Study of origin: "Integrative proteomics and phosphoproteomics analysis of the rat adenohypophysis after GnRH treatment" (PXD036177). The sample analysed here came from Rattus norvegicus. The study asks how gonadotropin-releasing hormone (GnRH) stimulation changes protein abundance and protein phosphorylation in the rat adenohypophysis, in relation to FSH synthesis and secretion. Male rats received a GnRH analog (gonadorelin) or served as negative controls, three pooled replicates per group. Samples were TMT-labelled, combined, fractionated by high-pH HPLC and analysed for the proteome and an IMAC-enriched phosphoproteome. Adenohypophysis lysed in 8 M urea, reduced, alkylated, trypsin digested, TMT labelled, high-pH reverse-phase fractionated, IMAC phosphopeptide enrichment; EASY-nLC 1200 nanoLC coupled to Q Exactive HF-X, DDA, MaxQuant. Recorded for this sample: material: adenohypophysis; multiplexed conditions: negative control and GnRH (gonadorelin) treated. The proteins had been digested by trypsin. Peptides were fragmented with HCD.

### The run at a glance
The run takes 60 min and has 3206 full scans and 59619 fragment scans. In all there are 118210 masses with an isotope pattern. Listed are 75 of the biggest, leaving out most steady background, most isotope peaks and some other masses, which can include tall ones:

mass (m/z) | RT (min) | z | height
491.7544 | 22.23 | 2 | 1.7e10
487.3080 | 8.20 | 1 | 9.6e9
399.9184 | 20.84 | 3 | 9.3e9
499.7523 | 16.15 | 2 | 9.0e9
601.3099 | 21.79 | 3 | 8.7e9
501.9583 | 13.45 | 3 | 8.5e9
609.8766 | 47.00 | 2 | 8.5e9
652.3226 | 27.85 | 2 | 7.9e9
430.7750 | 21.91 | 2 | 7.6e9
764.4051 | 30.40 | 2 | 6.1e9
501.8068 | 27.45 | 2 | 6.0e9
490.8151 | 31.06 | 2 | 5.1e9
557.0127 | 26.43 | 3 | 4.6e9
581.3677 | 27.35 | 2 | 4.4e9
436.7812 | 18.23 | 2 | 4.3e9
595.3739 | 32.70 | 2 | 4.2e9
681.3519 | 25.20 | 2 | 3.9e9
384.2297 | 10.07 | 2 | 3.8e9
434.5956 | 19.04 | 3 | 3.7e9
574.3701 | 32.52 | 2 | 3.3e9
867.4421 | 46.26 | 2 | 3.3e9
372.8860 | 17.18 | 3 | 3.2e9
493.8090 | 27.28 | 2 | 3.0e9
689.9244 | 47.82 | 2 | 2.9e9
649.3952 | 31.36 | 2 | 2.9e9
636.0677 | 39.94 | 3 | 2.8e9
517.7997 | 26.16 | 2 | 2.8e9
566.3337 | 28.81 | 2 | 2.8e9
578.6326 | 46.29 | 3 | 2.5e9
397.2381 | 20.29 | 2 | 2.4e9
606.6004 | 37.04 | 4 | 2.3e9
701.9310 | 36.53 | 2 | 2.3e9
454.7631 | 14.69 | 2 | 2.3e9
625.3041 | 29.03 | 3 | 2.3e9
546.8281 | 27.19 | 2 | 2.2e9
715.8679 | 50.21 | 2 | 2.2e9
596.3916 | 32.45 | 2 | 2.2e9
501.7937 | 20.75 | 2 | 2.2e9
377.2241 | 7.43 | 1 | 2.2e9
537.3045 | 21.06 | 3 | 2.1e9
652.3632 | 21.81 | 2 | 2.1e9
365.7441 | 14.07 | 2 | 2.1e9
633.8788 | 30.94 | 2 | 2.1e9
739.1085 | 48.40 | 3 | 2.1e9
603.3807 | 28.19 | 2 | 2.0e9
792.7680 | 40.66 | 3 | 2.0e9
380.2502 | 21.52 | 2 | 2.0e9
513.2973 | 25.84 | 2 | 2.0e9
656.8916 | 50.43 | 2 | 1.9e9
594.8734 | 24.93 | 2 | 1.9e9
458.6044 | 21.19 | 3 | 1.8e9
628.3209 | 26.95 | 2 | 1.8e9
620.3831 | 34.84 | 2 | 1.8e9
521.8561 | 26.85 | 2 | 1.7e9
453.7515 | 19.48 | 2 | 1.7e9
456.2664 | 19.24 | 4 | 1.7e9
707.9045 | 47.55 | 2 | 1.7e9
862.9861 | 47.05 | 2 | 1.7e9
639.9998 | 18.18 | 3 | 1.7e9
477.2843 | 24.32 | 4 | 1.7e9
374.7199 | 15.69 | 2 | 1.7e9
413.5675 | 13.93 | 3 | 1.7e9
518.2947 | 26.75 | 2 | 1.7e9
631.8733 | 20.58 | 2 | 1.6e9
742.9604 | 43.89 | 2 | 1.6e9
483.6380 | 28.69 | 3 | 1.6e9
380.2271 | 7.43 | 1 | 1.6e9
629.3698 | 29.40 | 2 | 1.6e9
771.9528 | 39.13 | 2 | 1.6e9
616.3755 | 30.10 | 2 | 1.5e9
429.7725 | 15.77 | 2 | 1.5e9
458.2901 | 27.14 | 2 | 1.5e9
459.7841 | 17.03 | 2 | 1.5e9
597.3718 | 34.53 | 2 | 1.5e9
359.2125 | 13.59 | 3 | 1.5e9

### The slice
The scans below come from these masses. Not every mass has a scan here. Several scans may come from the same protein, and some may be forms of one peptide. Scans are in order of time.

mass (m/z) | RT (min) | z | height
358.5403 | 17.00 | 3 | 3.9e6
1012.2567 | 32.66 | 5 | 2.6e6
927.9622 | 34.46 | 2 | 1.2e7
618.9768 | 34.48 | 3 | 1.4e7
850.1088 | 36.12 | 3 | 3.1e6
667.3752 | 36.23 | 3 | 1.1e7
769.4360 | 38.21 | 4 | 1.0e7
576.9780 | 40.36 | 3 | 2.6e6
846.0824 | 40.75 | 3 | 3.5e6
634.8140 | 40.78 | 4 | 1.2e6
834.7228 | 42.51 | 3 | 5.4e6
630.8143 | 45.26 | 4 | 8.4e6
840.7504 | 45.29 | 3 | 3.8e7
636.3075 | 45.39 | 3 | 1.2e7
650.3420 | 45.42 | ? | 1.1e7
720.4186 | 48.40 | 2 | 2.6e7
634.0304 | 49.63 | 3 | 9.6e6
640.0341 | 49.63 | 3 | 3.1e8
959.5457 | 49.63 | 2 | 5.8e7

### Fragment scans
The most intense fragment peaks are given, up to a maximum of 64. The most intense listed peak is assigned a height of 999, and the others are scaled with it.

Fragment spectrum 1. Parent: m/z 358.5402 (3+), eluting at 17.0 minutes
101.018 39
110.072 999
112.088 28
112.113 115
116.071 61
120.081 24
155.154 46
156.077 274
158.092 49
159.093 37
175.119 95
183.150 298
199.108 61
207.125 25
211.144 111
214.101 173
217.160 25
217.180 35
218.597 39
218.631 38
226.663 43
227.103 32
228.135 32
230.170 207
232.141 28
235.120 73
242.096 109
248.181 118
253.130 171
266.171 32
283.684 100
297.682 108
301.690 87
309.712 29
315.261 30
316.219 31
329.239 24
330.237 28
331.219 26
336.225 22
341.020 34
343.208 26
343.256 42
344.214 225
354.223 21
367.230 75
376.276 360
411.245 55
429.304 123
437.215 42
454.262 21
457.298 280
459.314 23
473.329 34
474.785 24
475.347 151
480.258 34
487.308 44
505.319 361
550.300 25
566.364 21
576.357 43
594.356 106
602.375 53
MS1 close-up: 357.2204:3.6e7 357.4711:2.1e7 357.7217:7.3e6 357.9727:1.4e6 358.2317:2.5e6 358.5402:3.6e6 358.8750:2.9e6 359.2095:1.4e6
Fragment assignments: 156.077: y1 +H, 253.130: y2 +P, 480.258: y4 +IN, 344.214: b1 +(tmt)-N, 457.298: b2 +I, 594.356: b3 +H, 297.682: b3++, 354.223: b4++ +I, 411.245: b5++ +N, 235.120: y2-H2O, 316.219: a1, 429.304: a2, 566.364: a3, 228.135: int. IN, 110.072: imm H, 230.170: whole tag
Peptide matches:
#1 (tmt)-NIHINPH (high, 95%)
From: RNA-binding protein 33 (Rbm33, D3ZTA8)

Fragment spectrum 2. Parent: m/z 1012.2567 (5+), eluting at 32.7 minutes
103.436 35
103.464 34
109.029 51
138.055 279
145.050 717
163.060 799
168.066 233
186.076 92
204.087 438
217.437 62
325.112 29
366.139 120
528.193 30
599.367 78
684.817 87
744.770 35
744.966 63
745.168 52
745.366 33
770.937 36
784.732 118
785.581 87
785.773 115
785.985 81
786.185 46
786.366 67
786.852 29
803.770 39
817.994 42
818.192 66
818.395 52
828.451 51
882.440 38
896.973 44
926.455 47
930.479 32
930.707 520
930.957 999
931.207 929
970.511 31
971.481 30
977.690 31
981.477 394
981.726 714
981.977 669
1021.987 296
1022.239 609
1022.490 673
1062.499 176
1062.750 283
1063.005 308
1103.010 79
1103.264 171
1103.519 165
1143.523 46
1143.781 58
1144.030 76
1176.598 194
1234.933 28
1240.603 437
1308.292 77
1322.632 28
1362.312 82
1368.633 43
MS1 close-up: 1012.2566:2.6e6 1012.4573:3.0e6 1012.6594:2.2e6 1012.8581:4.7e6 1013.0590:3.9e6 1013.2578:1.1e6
Fragment assignments: 599.367: y6++, 770.937: y9++ +VED, 828.451: y10++ +D, 896.973: y11++ +H, 970.511: y12++ +F, 1176.598: y16++, 784.732: y16+++, 1322.632: y18++ +YE, 1103.010: b17++, 138.055: HexNAc fragment oxonium, 168.066: HexNAc-2H2O oxonium, 186.076: HexNAc-H2O oxonium, 204.087: HexNAc oxonium, 366.139: HexHexNAc oxonium, 528.193: Hex2HexNAc oxonium, 744.770: Y1^5, 930.707: Y1++++, 981.477: Y2++++, 1021.987: Y3++++, 1062.499: Y4++++, 1240.603: Y1+++, 1308.292: Y2+++, 1362.312: Y3+++, 744.966: Y1^5 isotope, 745.168: Y1^5 2nd isotope, 745.366: Y1^5 3rd isotope, 930.957: Y1++++ isotope, 931.207: Y1++++ 2nd isotope, 981.726: Y2++++ isotope, 981.977: Y2++++ 2nd isotope, 1022.239: Y3++++ isotope, 1022.490: Y3++++ 2nd isotope, 1062.750: Y4++++ isotope, 1063.005: Y4++++ 2nd isotope, 1103.519: b17++ isotope
Peptide matches:
#1 (tmt)-N(HexNAc2Hex7)ATYGHYEPGEEFHDVEDAETYK(tmt)K(tmt) (high, 90%)
From: Reticulocalbin-3 (Rcn3, I6L9G5)

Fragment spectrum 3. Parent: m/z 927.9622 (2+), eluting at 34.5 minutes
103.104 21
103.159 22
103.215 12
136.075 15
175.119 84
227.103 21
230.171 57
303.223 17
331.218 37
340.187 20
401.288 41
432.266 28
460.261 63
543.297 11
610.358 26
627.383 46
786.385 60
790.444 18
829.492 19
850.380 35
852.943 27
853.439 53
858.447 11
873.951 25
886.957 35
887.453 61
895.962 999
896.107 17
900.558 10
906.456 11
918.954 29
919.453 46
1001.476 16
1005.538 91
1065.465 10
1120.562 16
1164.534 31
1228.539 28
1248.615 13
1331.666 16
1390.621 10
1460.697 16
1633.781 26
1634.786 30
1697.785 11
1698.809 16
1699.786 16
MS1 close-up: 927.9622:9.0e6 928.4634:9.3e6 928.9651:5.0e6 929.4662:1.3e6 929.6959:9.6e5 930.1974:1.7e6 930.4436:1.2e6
Fragment assignments: 175.119: y1 +R, 401.288: y3 +IL, 627.383: y5 +PE, 790.444: y6 +Y, 1005.538: y8 +NT, 1120.562: y9 +D, 1248.615: y10 +Q, 331.218: b1 +(tmt)-T, 460.261: b2 +E, 850.380: b5 +M(ox)QD, 1065.465: b7 +NT, 1228.539: b8 +Y, 610.358: y5-NH3, 1331.666: y11-CH4SO, 1460.697: y12-CH4SO, 543.297: b3-CH4SO, 786.385: b5-CH4SO, 1001.476: b7-CH4SO, 1164.534: b8-CH4SO, 303.223: a1, 432.266: a2, 895.962: precursor-CH4SO++, 918.954: precursor-H2O++, 919.453: precursor-NH3++, 340.187: int. PEI, 136.075: imm Y, 230.171: whole tag
Peptide matches:
#1 (tmt)-TEM(ox)QDNTYPEILR (very high, 99%)
From: RNA helicase (Dhx15, D3ZD97)

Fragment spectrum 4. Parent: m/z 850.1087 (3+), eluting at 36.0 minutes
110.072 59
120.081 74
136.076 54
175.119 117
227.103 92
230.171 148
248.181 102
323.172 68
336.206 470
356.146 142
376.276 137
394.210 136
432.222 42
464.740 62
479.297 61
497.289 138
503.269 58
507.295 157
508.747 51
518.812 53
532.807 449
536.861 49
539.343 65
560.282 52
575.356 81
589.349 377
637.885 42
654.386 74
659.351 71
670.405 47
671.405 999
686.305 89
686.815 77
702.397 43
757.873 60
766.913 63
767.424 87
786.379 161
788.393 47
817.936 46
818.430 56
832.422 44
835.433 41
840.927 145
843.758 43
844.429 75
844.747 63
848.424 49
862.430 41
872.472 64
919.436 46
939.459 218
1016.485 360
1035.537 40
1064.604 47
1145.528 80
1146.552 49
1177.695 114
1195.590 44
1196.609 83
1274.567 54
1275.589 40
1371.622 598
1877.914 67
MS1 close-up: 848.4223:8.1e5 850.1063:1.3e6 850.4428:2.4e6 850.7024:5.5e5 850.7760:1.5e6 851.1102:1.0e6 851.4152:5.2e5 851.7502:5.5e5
Fragment assignments: 175.119: y1 +R, 432.222: y4 +GAE, 560.282: y5 +Q, 659.351: y6 +V, 788.393: y7 +E, 919.436: y8 +M, 1016.485: y9 +P, 508.747: y9++, 1145.528: y10 +E, 1274.567: y11 +E, 1371.622: y12 +P, 1877.914: y17, 939.459: y17++, 671.405: b4, 336.206: b4++, 497.289: b7++ +PPQ, 1064.604: b8 +A, 532.807: b8++, 1177.695: b9 +L, 589.349: b9++, 702.397: b11++ +PE, 766.913: b12++ +E, 654.386: b4-NH3, 844.429: precursor-NH3+++, 227.103: int. PE, 323.172: int. PPQ, 356.146: int. PEE, 394.210: int. PPQA, 507.295: int. PPQAL, 230.171: whole tag
Peptide matches:
#1 (tmt)-RIGDPPQALPEEPMEVQGAER (very high, 99%)
From: Large proline-rich protein BAG6 (Bag6, Q6MG49)

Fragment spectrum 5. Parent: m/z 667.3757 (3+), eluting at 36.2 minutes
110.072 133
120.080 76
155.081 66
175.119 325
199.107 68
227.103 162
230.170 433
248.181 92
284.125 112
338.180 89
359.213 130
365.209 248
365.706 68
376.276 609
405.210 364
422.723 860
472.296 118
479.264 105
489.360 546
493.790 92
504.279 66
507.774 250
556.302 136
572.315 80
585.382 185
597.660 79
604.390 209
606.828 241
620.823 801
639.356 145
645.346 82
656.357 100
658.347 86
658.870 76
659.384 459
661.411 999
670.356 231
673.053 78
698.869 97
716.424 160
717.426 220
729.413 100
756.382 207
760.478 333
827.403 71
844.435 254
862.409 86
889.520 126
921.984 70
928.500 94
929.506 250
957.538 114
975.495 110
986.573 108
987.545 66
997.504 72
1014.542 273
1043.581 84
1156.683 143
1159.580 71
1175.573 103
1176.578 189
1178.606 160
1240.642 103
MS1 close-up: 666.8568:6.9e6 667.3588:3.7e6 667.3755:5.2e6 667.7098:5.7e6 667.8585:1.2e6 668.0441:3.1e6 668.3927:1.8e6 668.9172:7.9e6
Fragment assignments: 376.276: y1 +K(tmt), 489.360: y2 +I, 604.390: y3 +D, 661.411: y4 +G, 760.478: y5 +V, 889.520: y6 +E, 986.573: y7 +P, 493.790: y7++, 1156.683: y9 +LG, 729.413: b4, 365.209: b4++, 844.435: b5 +D, 422.723: b5++, 479.264: b6++ +L, 1014.542: b7 +G, 507.774: b7++, 556.302: b8++ +P, 1240.642: b9 +E, 620.823: b9++, 670.356: b10++ +V, 698.869: b11++ +G, 756.382: b12++ +D, 827.403: b5-NH3, 155.081: int. GP, 199.107: int. PE-CO, 227.103: int. PE, 284.125: int. GPE, 230.170: whole tag
Peptide matches:
#1 (tmt)-REVDDLGPEVGDIK(tmt) (very high, 99%)
From: RNA helicase (Dhx15, D3ZD97)
Further peaks fit a co-eluting peptide: (tmt)-ELLMPDTER/2 at m/z 666.86, with 175.119: y1, 405.210: y3, 472.296: b2, 585.382: b3, 716.424: b4, 928.500: b6

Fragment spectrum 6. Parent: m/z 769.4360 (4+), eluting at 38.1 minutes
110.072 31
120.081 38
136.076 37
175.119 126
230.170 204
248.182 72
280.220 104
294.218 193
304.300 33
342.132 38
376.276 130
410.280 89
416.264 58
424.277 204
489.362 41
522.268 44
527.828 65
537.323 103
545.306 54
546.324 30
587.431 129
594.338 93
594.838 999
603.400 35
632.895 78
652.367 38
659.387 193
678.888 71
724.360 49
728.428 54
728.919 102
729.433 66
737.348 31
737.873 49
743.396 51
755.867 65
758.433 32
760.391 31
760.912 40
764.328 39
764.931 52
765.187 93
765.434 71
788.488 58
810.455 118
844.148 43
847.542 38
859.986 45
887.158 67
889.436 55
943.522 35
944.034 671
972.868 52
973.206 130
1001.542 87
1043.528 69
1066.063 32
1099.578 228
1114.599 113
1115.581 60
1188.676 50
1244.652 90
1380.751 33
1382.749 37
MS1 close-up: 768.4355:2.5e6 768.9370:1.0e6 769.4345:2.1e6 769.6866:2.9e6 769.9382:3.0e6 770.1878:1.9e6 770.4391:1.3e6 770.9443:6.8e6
Fragment assignments: 175.119: y1 +R, 416.264: y3 +LQ, 545.306: y4 +E, 889.436: y7 +SQE, 1099.578: y9 +PL, 728.919: y10++ +K(tmt), 810.455: y11++ +Y, 859.986: y12++ +V, 944.034: y14++ +PA, 1001.542: y15++ +D, 1066.063: y16++ +E, 1114.599: y17++ +P, 743.396: y17+++, 1244.652: y19++ +PY, 587.431: b1 +(tmt)-K(tmt), 294.218: b1++, 847.542: b3 +PY, 424.277: b3++, 537.323: b5++ +PE, 1188.676: b6 +D, 594.838: b6++, 678.888: b8++ +PA, 728.428: b9++ +V, 659.387: b11+++ +YK(tmt), 729.433: b13+++ +PL, 758.433: b14+++ +S, 844.148: b16+++ +QE, 887.158: b17+++ +E, 764.931: precursor-H2O++++, 765.187: precursor-NH3++++, 342.132: int. PED, 788.488: int. PAVYK(tmt), 136.076: imm Y, 230.170: whole tag, 765.434: precursor-NH3++++ isotope
Peptide matches:
#1 (tmt)-K(tmt)PYPEDPAVYK(tmt)PLSQEELQR (very high, 99%)
From: CCR4-NOT transcription complex, subunit 4 (Cnot4, A0ABZ3NNF0)

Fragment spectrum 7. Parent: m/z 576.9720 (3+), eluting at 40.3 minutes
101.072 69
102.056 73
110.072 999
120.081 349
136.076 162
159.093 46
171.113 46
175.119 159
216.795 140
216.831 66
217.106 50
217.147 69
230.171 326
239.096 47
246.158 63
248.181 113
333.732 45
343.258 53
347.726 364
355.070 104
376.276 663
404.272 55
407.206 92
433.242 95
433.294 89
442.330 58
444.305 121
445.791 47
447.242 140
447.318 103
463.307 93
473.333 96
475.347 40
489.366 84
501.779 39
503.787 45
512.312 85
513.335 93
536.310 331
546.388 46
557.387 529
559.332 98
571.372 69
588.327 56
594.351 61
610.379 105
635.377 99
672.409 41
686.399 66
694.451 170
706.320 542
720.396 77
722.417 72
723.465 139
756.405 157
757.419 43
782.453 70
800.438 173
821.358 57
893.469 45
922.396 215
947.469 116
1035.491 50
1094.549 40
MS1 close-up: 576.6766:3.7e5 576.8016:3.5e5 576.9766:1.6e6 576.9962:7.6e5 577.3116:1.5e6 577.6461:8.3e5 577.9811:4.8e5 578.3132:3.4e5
Fragment assignments: 175.119: y1 +R, 407.206: y3 +MT, 706.320: y6 +PSD, 821.358: y7 +D, 922.396: y8 +T, 1035.491: y9 +I, 343.258: b1 +(tmt)-I, 444.305: b2 +T, 557.387: b3 +L, 694.451: b4 +H, 347.726: b4++, 404.272: b5++ +I, 512.312: b7++ +TD, 445.791: b6-H2O++, 110.072: imm H, 230.171: whole tag
Peptide matches:
#1 (tmt)-ITLHITDPSDMTR (high, 90%)
From: Zinc finger protein ZPR1 (Zpr1, A6J476)

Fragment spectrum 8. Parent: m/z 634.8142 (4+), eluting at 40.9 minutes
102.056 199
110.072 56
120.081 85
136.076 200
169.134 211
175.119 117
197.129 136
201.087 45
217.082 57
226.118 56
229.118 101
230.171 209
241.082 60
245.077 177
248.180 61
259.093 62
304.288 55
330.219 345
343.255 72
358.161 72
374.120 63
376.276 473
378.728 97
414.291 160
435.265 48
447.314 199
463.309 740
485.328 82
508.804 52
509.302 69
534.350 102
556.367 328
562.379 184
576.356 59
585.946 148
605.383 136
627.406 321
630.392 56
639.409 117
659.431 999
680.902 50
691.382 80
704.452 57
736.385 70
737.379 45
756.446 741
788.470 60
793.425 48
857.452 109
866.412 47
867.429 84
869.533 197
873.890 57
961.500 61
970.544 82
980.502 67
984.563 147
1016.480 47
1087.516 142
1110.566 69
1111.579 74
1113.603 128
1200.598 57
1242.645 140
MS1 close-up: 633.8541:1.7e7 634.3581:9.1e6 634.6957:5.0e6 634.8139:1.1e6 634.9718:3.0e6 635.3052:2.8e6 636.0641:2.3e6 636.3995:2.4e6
Fragment assignments: 376.276: y1 +K(tmt), 447.314: y2 +A, 576.356: y3 +E, 736.385: y4 +C(cam), 961.500: y6 +PQ, 343.255: b1 +(tmt)-I, 414.291: b2 +A, 639.409: b4 +PQ, 102.056: imm E, 120.081: imm F, 136.076: imm Y, 230.171: whole tag
Peptide matches:
#1 (tmt)-IAPQYYDM(ox)SNFPQC(cam)EAK(tmt) (very high, 99%)
From: RNA helicase (Dhx15, D3ZD97)

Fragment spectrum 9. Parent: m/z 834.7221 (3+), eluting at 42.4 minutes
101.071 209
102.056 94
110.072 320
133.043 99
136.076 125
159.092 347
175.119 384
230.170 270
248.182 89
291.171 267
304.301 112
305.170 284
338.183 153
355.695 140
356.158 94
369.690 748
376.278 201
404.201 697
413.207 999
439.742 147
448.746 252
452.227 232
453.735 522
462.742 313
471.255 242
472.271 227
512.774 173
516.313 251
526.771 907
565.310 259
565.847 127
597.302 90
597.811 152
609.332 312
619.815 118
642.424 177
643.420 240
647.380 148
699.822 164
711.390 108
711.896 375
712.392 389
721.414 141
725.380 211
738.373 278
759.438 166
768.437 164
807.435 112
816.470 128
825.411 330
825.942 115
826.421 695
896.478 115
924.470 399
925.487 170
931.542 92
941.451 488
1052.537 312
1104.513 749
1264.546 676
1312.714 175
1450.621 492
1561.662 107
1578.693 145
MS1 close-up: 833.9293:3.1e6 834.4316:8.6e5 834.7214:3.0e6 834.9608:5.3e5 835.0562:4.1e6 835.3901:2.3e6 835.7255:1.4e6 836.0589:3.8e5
Fragment assignments: 175.119: y1 +R, 338.183: y2 +Y, 452.227: y3 +N, 565.310: y4 +I, 826.421: y6 +NF, 941.451: y7 +D, 1104.513: y8 +Y, 1264.546: y9 +C(cam), 1450.621: y10 +W, 1578.693: y11 +Q, 472.271: b2 +(tmt)-QN, 609.332: b3 +H, 305.170: b3++, 738.373: b4 +E, 369.690: b4++, 825.411: b5 +S, 413.207: b5++, 924.470: b6 +V, 462.742: b6++, 1052.537: b7 +Q, 526.771: b7++, 619.815: b8++ +W, 699.822: b9++ +C(cam), 1561.662: y11-NH3, 404.201: b5-H2O++, 453.735: b6-H2O++, 896.478: a6, 101.071: imm Q, 102.056: imm E, 110.072: imm H, 133.043: imm C(cam), 136.076: imm Y, 159.092: imm W, 230.170: whole tag
Peptide matches:
#1 (tmt)-QNHESVQWC(cam)YDNFINYR (very high, 99%)
From: RNA helicase (Dhx15, D3ZD97)

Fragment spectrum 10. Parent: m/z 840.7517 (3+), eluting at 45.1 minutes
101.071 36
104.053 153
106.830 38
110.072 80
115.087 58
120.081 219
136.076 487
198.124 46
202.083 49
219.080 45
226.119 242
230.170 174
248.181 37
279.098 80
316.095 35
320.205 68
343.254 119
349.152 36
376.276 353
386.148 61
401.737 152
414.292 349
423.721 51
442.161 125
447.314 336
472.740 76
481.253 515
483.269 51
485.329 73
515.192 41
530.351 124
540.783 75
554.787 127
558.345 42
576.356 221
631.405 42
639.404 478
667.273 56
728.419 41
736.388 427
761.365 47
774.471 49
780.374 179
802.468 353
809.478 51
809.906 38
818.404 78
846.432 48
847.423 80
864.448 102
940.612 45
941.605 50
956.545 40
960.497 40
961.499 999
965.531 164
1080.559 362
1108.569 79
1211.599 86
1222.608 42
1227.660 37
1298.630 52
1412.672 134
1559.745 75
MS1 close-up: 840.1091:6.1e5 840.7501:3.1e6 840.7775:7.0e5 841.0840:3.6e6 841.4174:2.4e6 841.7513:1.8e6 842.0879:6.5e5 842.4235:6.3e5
Against scan 8, the neutral mass is about 15.99 Da lighter. Recurring here: scan 8's b1, b2, b4, y1, y2, y3, y4 and y6.
Fragment assignments: 376.276: y1 +K(tmt), 447.314: y2 +A, 576.356: y3 +E, 736.388: y4 +C(cam), 864.448: y5 +Q, 961.499: y6 +P, 481.253: y6++, 1108.569: y7 +F, 554.787: y7++, 1222.608: y8 +N, 343.254: b1 +(tmt)-I, 414.292: b2 +A, 639.404: b4 +PQ, 802.468: b5 +Y, 965.531: b6 +Y, 1080.559: b7 +D, 1211.599: b8 +M, 1298.630: b9 +S, 1412.672: b10 +N, 1559.745: b11 +F, 558.345: y3-H2O, 846.432: y5-H2O, 847.423: y5-NH3, 423.721: y5-H2O++, 472.740: y6-NH3++, 774.471: a5, 198.124: int. PQ-CO, 202.083: int. SN, 219.080: int. MS, 226.119: int. PQ, 279.098: int. YD, 349.152: int. SNF, 386.148: int. PQC(cam), 442.161: int. YYD, 515.192: int. PQC(cam)E, 667.273: int. PQYYD, 101.071: imm Q, 104.053: imm M, 120.081: imm F, 136.076: imm Y, 230.170: whole tag
Peptide matches:
#1 (tmt)-IAPQYYDMSNFPQC(cam)EAK(tmt) (very high, 99%)
From: RNA helicase (Dhx15, D3ZD97)

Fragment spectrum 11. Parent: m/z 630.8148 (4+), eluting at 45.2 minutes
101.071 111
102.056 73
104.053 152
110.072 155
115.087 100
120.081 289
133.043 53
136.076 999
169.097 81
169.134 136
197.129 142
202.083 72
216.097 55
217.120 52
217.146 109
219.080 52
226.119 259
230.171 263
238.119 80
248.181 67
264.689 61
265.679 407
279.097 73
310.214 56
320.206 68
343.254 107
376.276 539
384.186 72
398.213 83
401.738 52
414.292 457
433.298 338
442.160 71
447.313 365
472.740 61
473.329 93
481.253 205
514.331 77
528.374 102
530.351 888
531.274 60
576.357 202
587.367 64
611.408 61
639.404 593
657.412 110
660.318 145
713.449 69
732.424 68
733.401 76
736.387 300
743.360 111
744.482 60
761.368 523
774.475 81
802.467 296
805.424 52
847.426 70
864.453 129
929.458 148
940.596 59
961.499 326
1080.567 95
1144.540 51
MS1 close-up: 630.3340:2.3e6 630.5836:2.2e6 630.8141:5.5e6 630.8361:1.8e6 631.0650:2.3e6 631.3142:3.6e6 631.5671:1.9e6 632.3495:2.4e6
Same neutral mass as scan 10, at another charge and at about the same time. Shared peaks include that scan's b7, y1, y2, y3, y4, y5, y6 and y6++.
Fragment assignments: 376.276: y1 +K(tmt), 447.313: y2 +A, 576.357: y3 +E, 736.387: y4 +C(cam), 864.453: y5 +Q, 961.499: y6 +P, 481.253: y6++, 343.254: b1 +(tmt)-I, 414.292: b2 +A, 639.404: b4 +PQ, 802.467: b5 +Y, 1080.567: b7 +YD, 847.426: y5-NH3, 472.740: y6-NH3++, 611.408: a4, 774.475: a5, 169.097: int. AP, 202.083: int. SN, 219.080: int. MS, 226.119: int. PQ, 279.097: int. YD, 442.160: int. YYD, 101.071: imm Q, 102.056: imm E, 104.053: imm M, 120.081: imm F, 133.043: imm C(cam), 136.076: imm Y, 230.171: whole tag
Peptide matches:
#1 (tmt)-IAPQYYDMSNFPQC(cam)EAK(tmt) (very high, 99%)
From: RNA helicase (Dhx15, D3ZD97)

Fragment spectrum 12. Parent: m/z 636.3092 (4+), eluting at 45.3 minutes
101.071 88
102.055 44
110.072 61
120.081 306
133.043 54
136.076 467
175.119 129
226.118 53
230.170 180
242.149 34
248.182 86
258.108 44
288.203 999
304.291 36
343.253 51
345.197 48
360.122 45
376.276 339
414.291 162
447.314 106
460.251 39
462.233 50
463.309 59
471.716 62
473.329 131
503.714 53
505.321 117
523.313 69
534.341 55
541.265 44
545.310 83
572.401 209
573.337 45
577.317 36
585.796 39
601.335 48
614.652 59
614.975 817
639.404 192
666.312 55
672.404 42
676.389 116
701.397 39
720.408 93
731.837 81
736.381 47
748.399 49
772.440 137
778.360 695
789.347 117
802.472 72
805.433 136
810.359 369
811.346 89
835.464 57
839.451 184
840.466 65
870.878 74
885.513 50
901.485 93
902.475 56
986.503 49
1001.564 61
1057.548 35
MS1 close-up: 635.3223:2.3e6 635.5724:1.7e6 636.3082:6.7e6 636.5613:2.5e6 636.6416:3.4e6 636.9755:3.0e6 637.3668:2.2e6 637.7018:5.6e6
Compared with scan 10, this peptide measures about 21.97 Da heavier. Recurring here: that scan's b1, b2, b4, b5, y1 and y2.
Fragment assignments: 376.276: y1 +K(tmt), 447.314: y2 +A, 666.312: y9++, 731.837: y10++ +M, 789.347: y11++ +D, 870.878: y12++ +Y, 343.253: b1 +(tmt)-I, 414.291: b2 +A, 639.404: b4 +PQ, 802.472: b5 +Y, 101.071: imm Q, 120.081: imm F, 133.043: imm C(cam), 136.076: imm Y, 230.170: whole tag
Peptide matches:
#1 (tmt)-IAPQYYDMSNFPQC(cam)EAK(tmt), carrying a sodium ion in place of a proton (+21.982 Da) at an undetermined site (high, 90%)
From: RNA helicase (Dhx15, D3ZD97)

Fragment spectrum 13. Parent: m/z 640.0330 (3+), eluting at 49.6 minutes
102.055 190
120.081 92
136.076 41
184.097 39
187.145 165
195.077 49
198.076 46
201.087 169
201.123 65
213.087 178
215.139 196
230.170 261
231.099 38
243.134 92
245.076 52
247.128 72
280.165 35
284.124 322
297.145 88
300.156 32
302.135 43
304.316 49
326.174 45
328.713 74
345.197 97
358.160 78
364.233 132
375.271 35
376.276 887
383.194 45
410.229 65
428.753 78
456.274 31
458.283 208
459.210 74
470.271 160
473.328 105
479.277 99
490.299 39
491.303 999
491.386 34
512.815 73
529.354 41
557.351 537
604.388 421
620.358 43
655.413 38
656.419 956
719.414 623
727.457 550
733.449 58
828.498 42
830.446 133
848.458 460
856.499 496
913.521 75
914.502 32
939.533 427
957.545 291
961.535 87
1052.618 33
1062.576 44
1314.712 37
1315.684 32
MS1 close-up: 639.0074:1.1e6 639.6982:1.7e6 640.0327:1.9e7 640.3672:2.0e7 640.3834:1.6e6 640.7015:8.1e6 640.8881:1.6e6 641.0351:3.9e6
Fragment assignments: 376.276: y1 +K(tmt), 491.303: y2 +D, 604.388: y3 +L, 719.414: y4 +D, 848.458: y5 +E, 961.535: y6 +L, 345.197: b1 +(tmt)-D, 458.283: b2 +I, 557.351: b3 +V, 656.419: b4 +V, 727.457: b5 +A, 856.499: b6 +E, 957.545: b7 +T, 1314.712: b10 +LED, 830.446: y5-H2O, 939.533: b7-H2O, 1052.618: b8-H2O, 529.354: a3, 828.498: a6, 187.145: int. TL-CO, 201.087: int. AE, 213.087: int. ET-H2O, 215.139: int. TL, 231.099: int. ET, 243.134: int. LE, 245.076: int. ED, 284.124: int. AET-H2O, 300.156: int. VAE, 302.135: int. AET, 358.160: int. LED, 459.210: int. TLED, 102.055: imm E, 230.170: whole tag
Peptide matches:
#1 (tmt)-DIVVAETLEDLDK(tmt) (very high, 99%)
From: Reticulocalbin-3 (Rcn3, I6L9G5)

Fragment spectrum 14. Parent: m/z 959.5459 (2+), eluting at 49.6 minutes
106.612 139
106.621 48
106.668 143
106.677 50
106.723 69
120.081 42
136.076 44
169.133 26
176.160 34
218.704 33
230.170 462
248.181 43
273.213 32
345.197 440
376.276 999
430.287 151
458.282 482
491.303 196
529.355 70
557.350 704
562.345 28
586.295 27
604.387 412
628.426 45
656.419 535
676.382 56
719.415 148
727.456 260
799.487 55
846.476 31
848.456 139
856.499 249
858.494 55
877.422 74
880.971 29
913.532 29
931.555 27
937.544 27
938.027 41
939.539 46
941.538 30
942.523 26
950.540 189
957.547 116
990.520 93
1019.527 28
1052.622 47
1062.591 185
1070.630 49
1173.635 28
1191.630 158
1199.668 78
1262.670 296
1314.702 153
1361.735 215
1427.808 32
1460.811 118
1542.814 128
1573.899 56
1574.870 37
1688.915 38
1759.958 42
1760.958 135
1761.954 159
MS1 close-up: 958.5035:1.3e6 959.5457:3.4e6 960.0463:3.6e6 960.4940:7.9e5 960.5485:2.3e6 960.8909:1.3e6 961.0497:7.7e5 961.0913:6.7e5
The same neutral mass as scan 13, in a different charge state and at about the same time. Shared peaks include that scan's b6, b7, b10, y1, y2, y3, y4 and y5.
Fragment assignments: 376.276: y1 +K(tmt), 491.303: y2 +D, 604.387: y3 +L, 719.415: y4 +D, 848.456: y5 +E, 1062.591: y7 +TL, 1191.630: y8 +E, 1262.670: y9 +A, 1361.735: y10 +V, 1460.811: y11 +V, 1573.899: y12 +I, 345.197: b1 +(tmt)-D, 458.282: b2 +I, 557.350: b3 +V, 656.419: b4 +V, 727.456: b5 +A, 856.499: b6 +E, 957.547: b7 +T, 1070.630: b8 +L, 1199.668: b9 +E, 1314.702: b10 +D, 1542.814: b12 +LD, 939.539: b7-H2O, 1052.622: b8-H2O, 430.287: a2, 529.355: a3, 628.426: a4, 950.540: precursor-H2O++, 230.170: whole tag
Peptide matches:
#1 (tmt)-DIVVAETLEDLDK(tmt) (very high, 99%)
From: Reticulocalbin-3 (Rcn3, I6L9G5)

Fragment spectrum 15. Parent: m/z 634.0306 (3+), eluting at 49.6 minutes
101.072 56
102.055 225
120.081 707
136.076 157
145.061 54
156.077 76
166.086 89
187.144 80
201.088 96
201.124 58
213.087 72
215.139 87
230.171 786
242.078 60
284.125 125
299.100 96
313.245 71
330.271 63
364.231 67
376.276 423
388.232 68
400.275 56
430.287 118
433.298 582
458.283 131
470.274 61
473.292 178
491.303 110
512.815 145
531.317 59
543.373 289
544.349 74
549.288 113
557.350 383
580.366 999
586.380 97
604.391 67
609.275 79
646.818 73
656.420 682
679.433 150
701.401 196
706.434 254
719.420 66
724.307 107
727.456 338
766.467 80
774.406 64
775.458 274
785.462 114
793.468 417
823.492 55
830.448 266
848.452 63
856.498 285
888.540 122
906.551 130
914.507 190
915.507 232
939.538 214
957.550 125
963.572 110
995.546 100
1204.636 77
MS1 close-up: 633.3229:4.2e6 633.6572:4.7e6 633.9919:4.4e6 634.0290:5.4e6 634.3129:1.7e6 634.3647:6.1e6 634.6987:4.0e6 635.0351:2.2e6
Fragment assignments: no ion series assigned
Peptide matches: no confident match

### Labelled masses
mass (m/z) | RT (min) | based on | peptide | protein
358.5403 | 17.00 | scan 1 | (tmt)-NIHINPH | Rbm33
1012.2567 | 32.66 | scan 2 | (tmt)-N(HexNAc2Hex7)ATYGHYEPGEEFHDVEDAETYK(tmt)K(tmt) | Rcn3
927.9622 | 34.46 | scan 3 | (tmt)-TEM(ox)QDNTYPEILR | Dhx15
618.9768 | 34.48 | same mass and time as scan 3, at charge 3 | (tmt)-TEM(ox)QDNTYPEILR | Dhx15
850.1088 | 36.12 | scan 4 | (tmt)-RIGDPPQALPEEPMEVQGAER | Bag6
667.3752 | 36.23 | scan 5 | (tmt)-REVDDLGPEVGDIK(tmt) | Dhx15
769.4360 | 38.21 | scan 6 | (tmt)-K(tmt)PYPEDPAVYK(tmt)PLSQEELQR | Cnot4
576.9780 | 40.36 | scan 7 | (tmt)-ITLHITDPSDMTR | Zpr1
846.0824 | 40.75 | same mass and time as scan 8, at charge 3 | (tmt)-IAPQYYDM(ox)SNFPQC(cam)EAK(tmt) | Dhx15
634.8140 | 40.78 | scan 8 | (tmt)-IAPQYYDM(ox)SNFPQC(cam)EAK(tmt) | Dhx15
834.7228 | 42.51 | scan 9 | (tmt)-QNHESVQWC(cam)YDNFINYR | Dhx15
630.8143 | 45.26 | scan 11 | (tmt)-IAPQYYDMSNFPQC(cam)EAK(tmt) | Dhx15
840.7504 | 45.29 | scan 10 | (tmt)-IAPQYYDMSNFPQC(cam)EAK(tmt) | Dhx15
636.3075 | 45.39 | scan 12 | (tmt)-IAPQYYDMSNFPQC(cam)EAK(tmt) and a sodium ion in place of a proton (+21.982 Da), position not fixed by the fragments | Dhx15
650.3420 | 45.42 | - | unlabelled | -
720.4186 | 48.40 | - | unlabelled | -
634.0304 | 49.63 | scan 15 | unlabelled | -
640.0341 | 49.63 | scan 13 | (tmt)-DIVVAETLEDLDK(tmt) | Rcn3
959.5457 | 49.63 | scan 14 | (tmt)-DIVVAETLEDLDK(tmt) | Rcn3

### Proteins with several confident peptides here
- Scans 2, 13 and 14: 2 peptides of Reticulocalbin-3 (Rcn3, I6L9G5). These scans cover residues 140-163 and 202-214 of its 328 residues.
- Scans 3, 5, 8, 9, 10, 11 and 12: 4 peptides of RNA helicase (Dhx15, D3ZD97). These scans cover residues 372-385, 493-505, 637-653 and 762-778 of its 796 residues.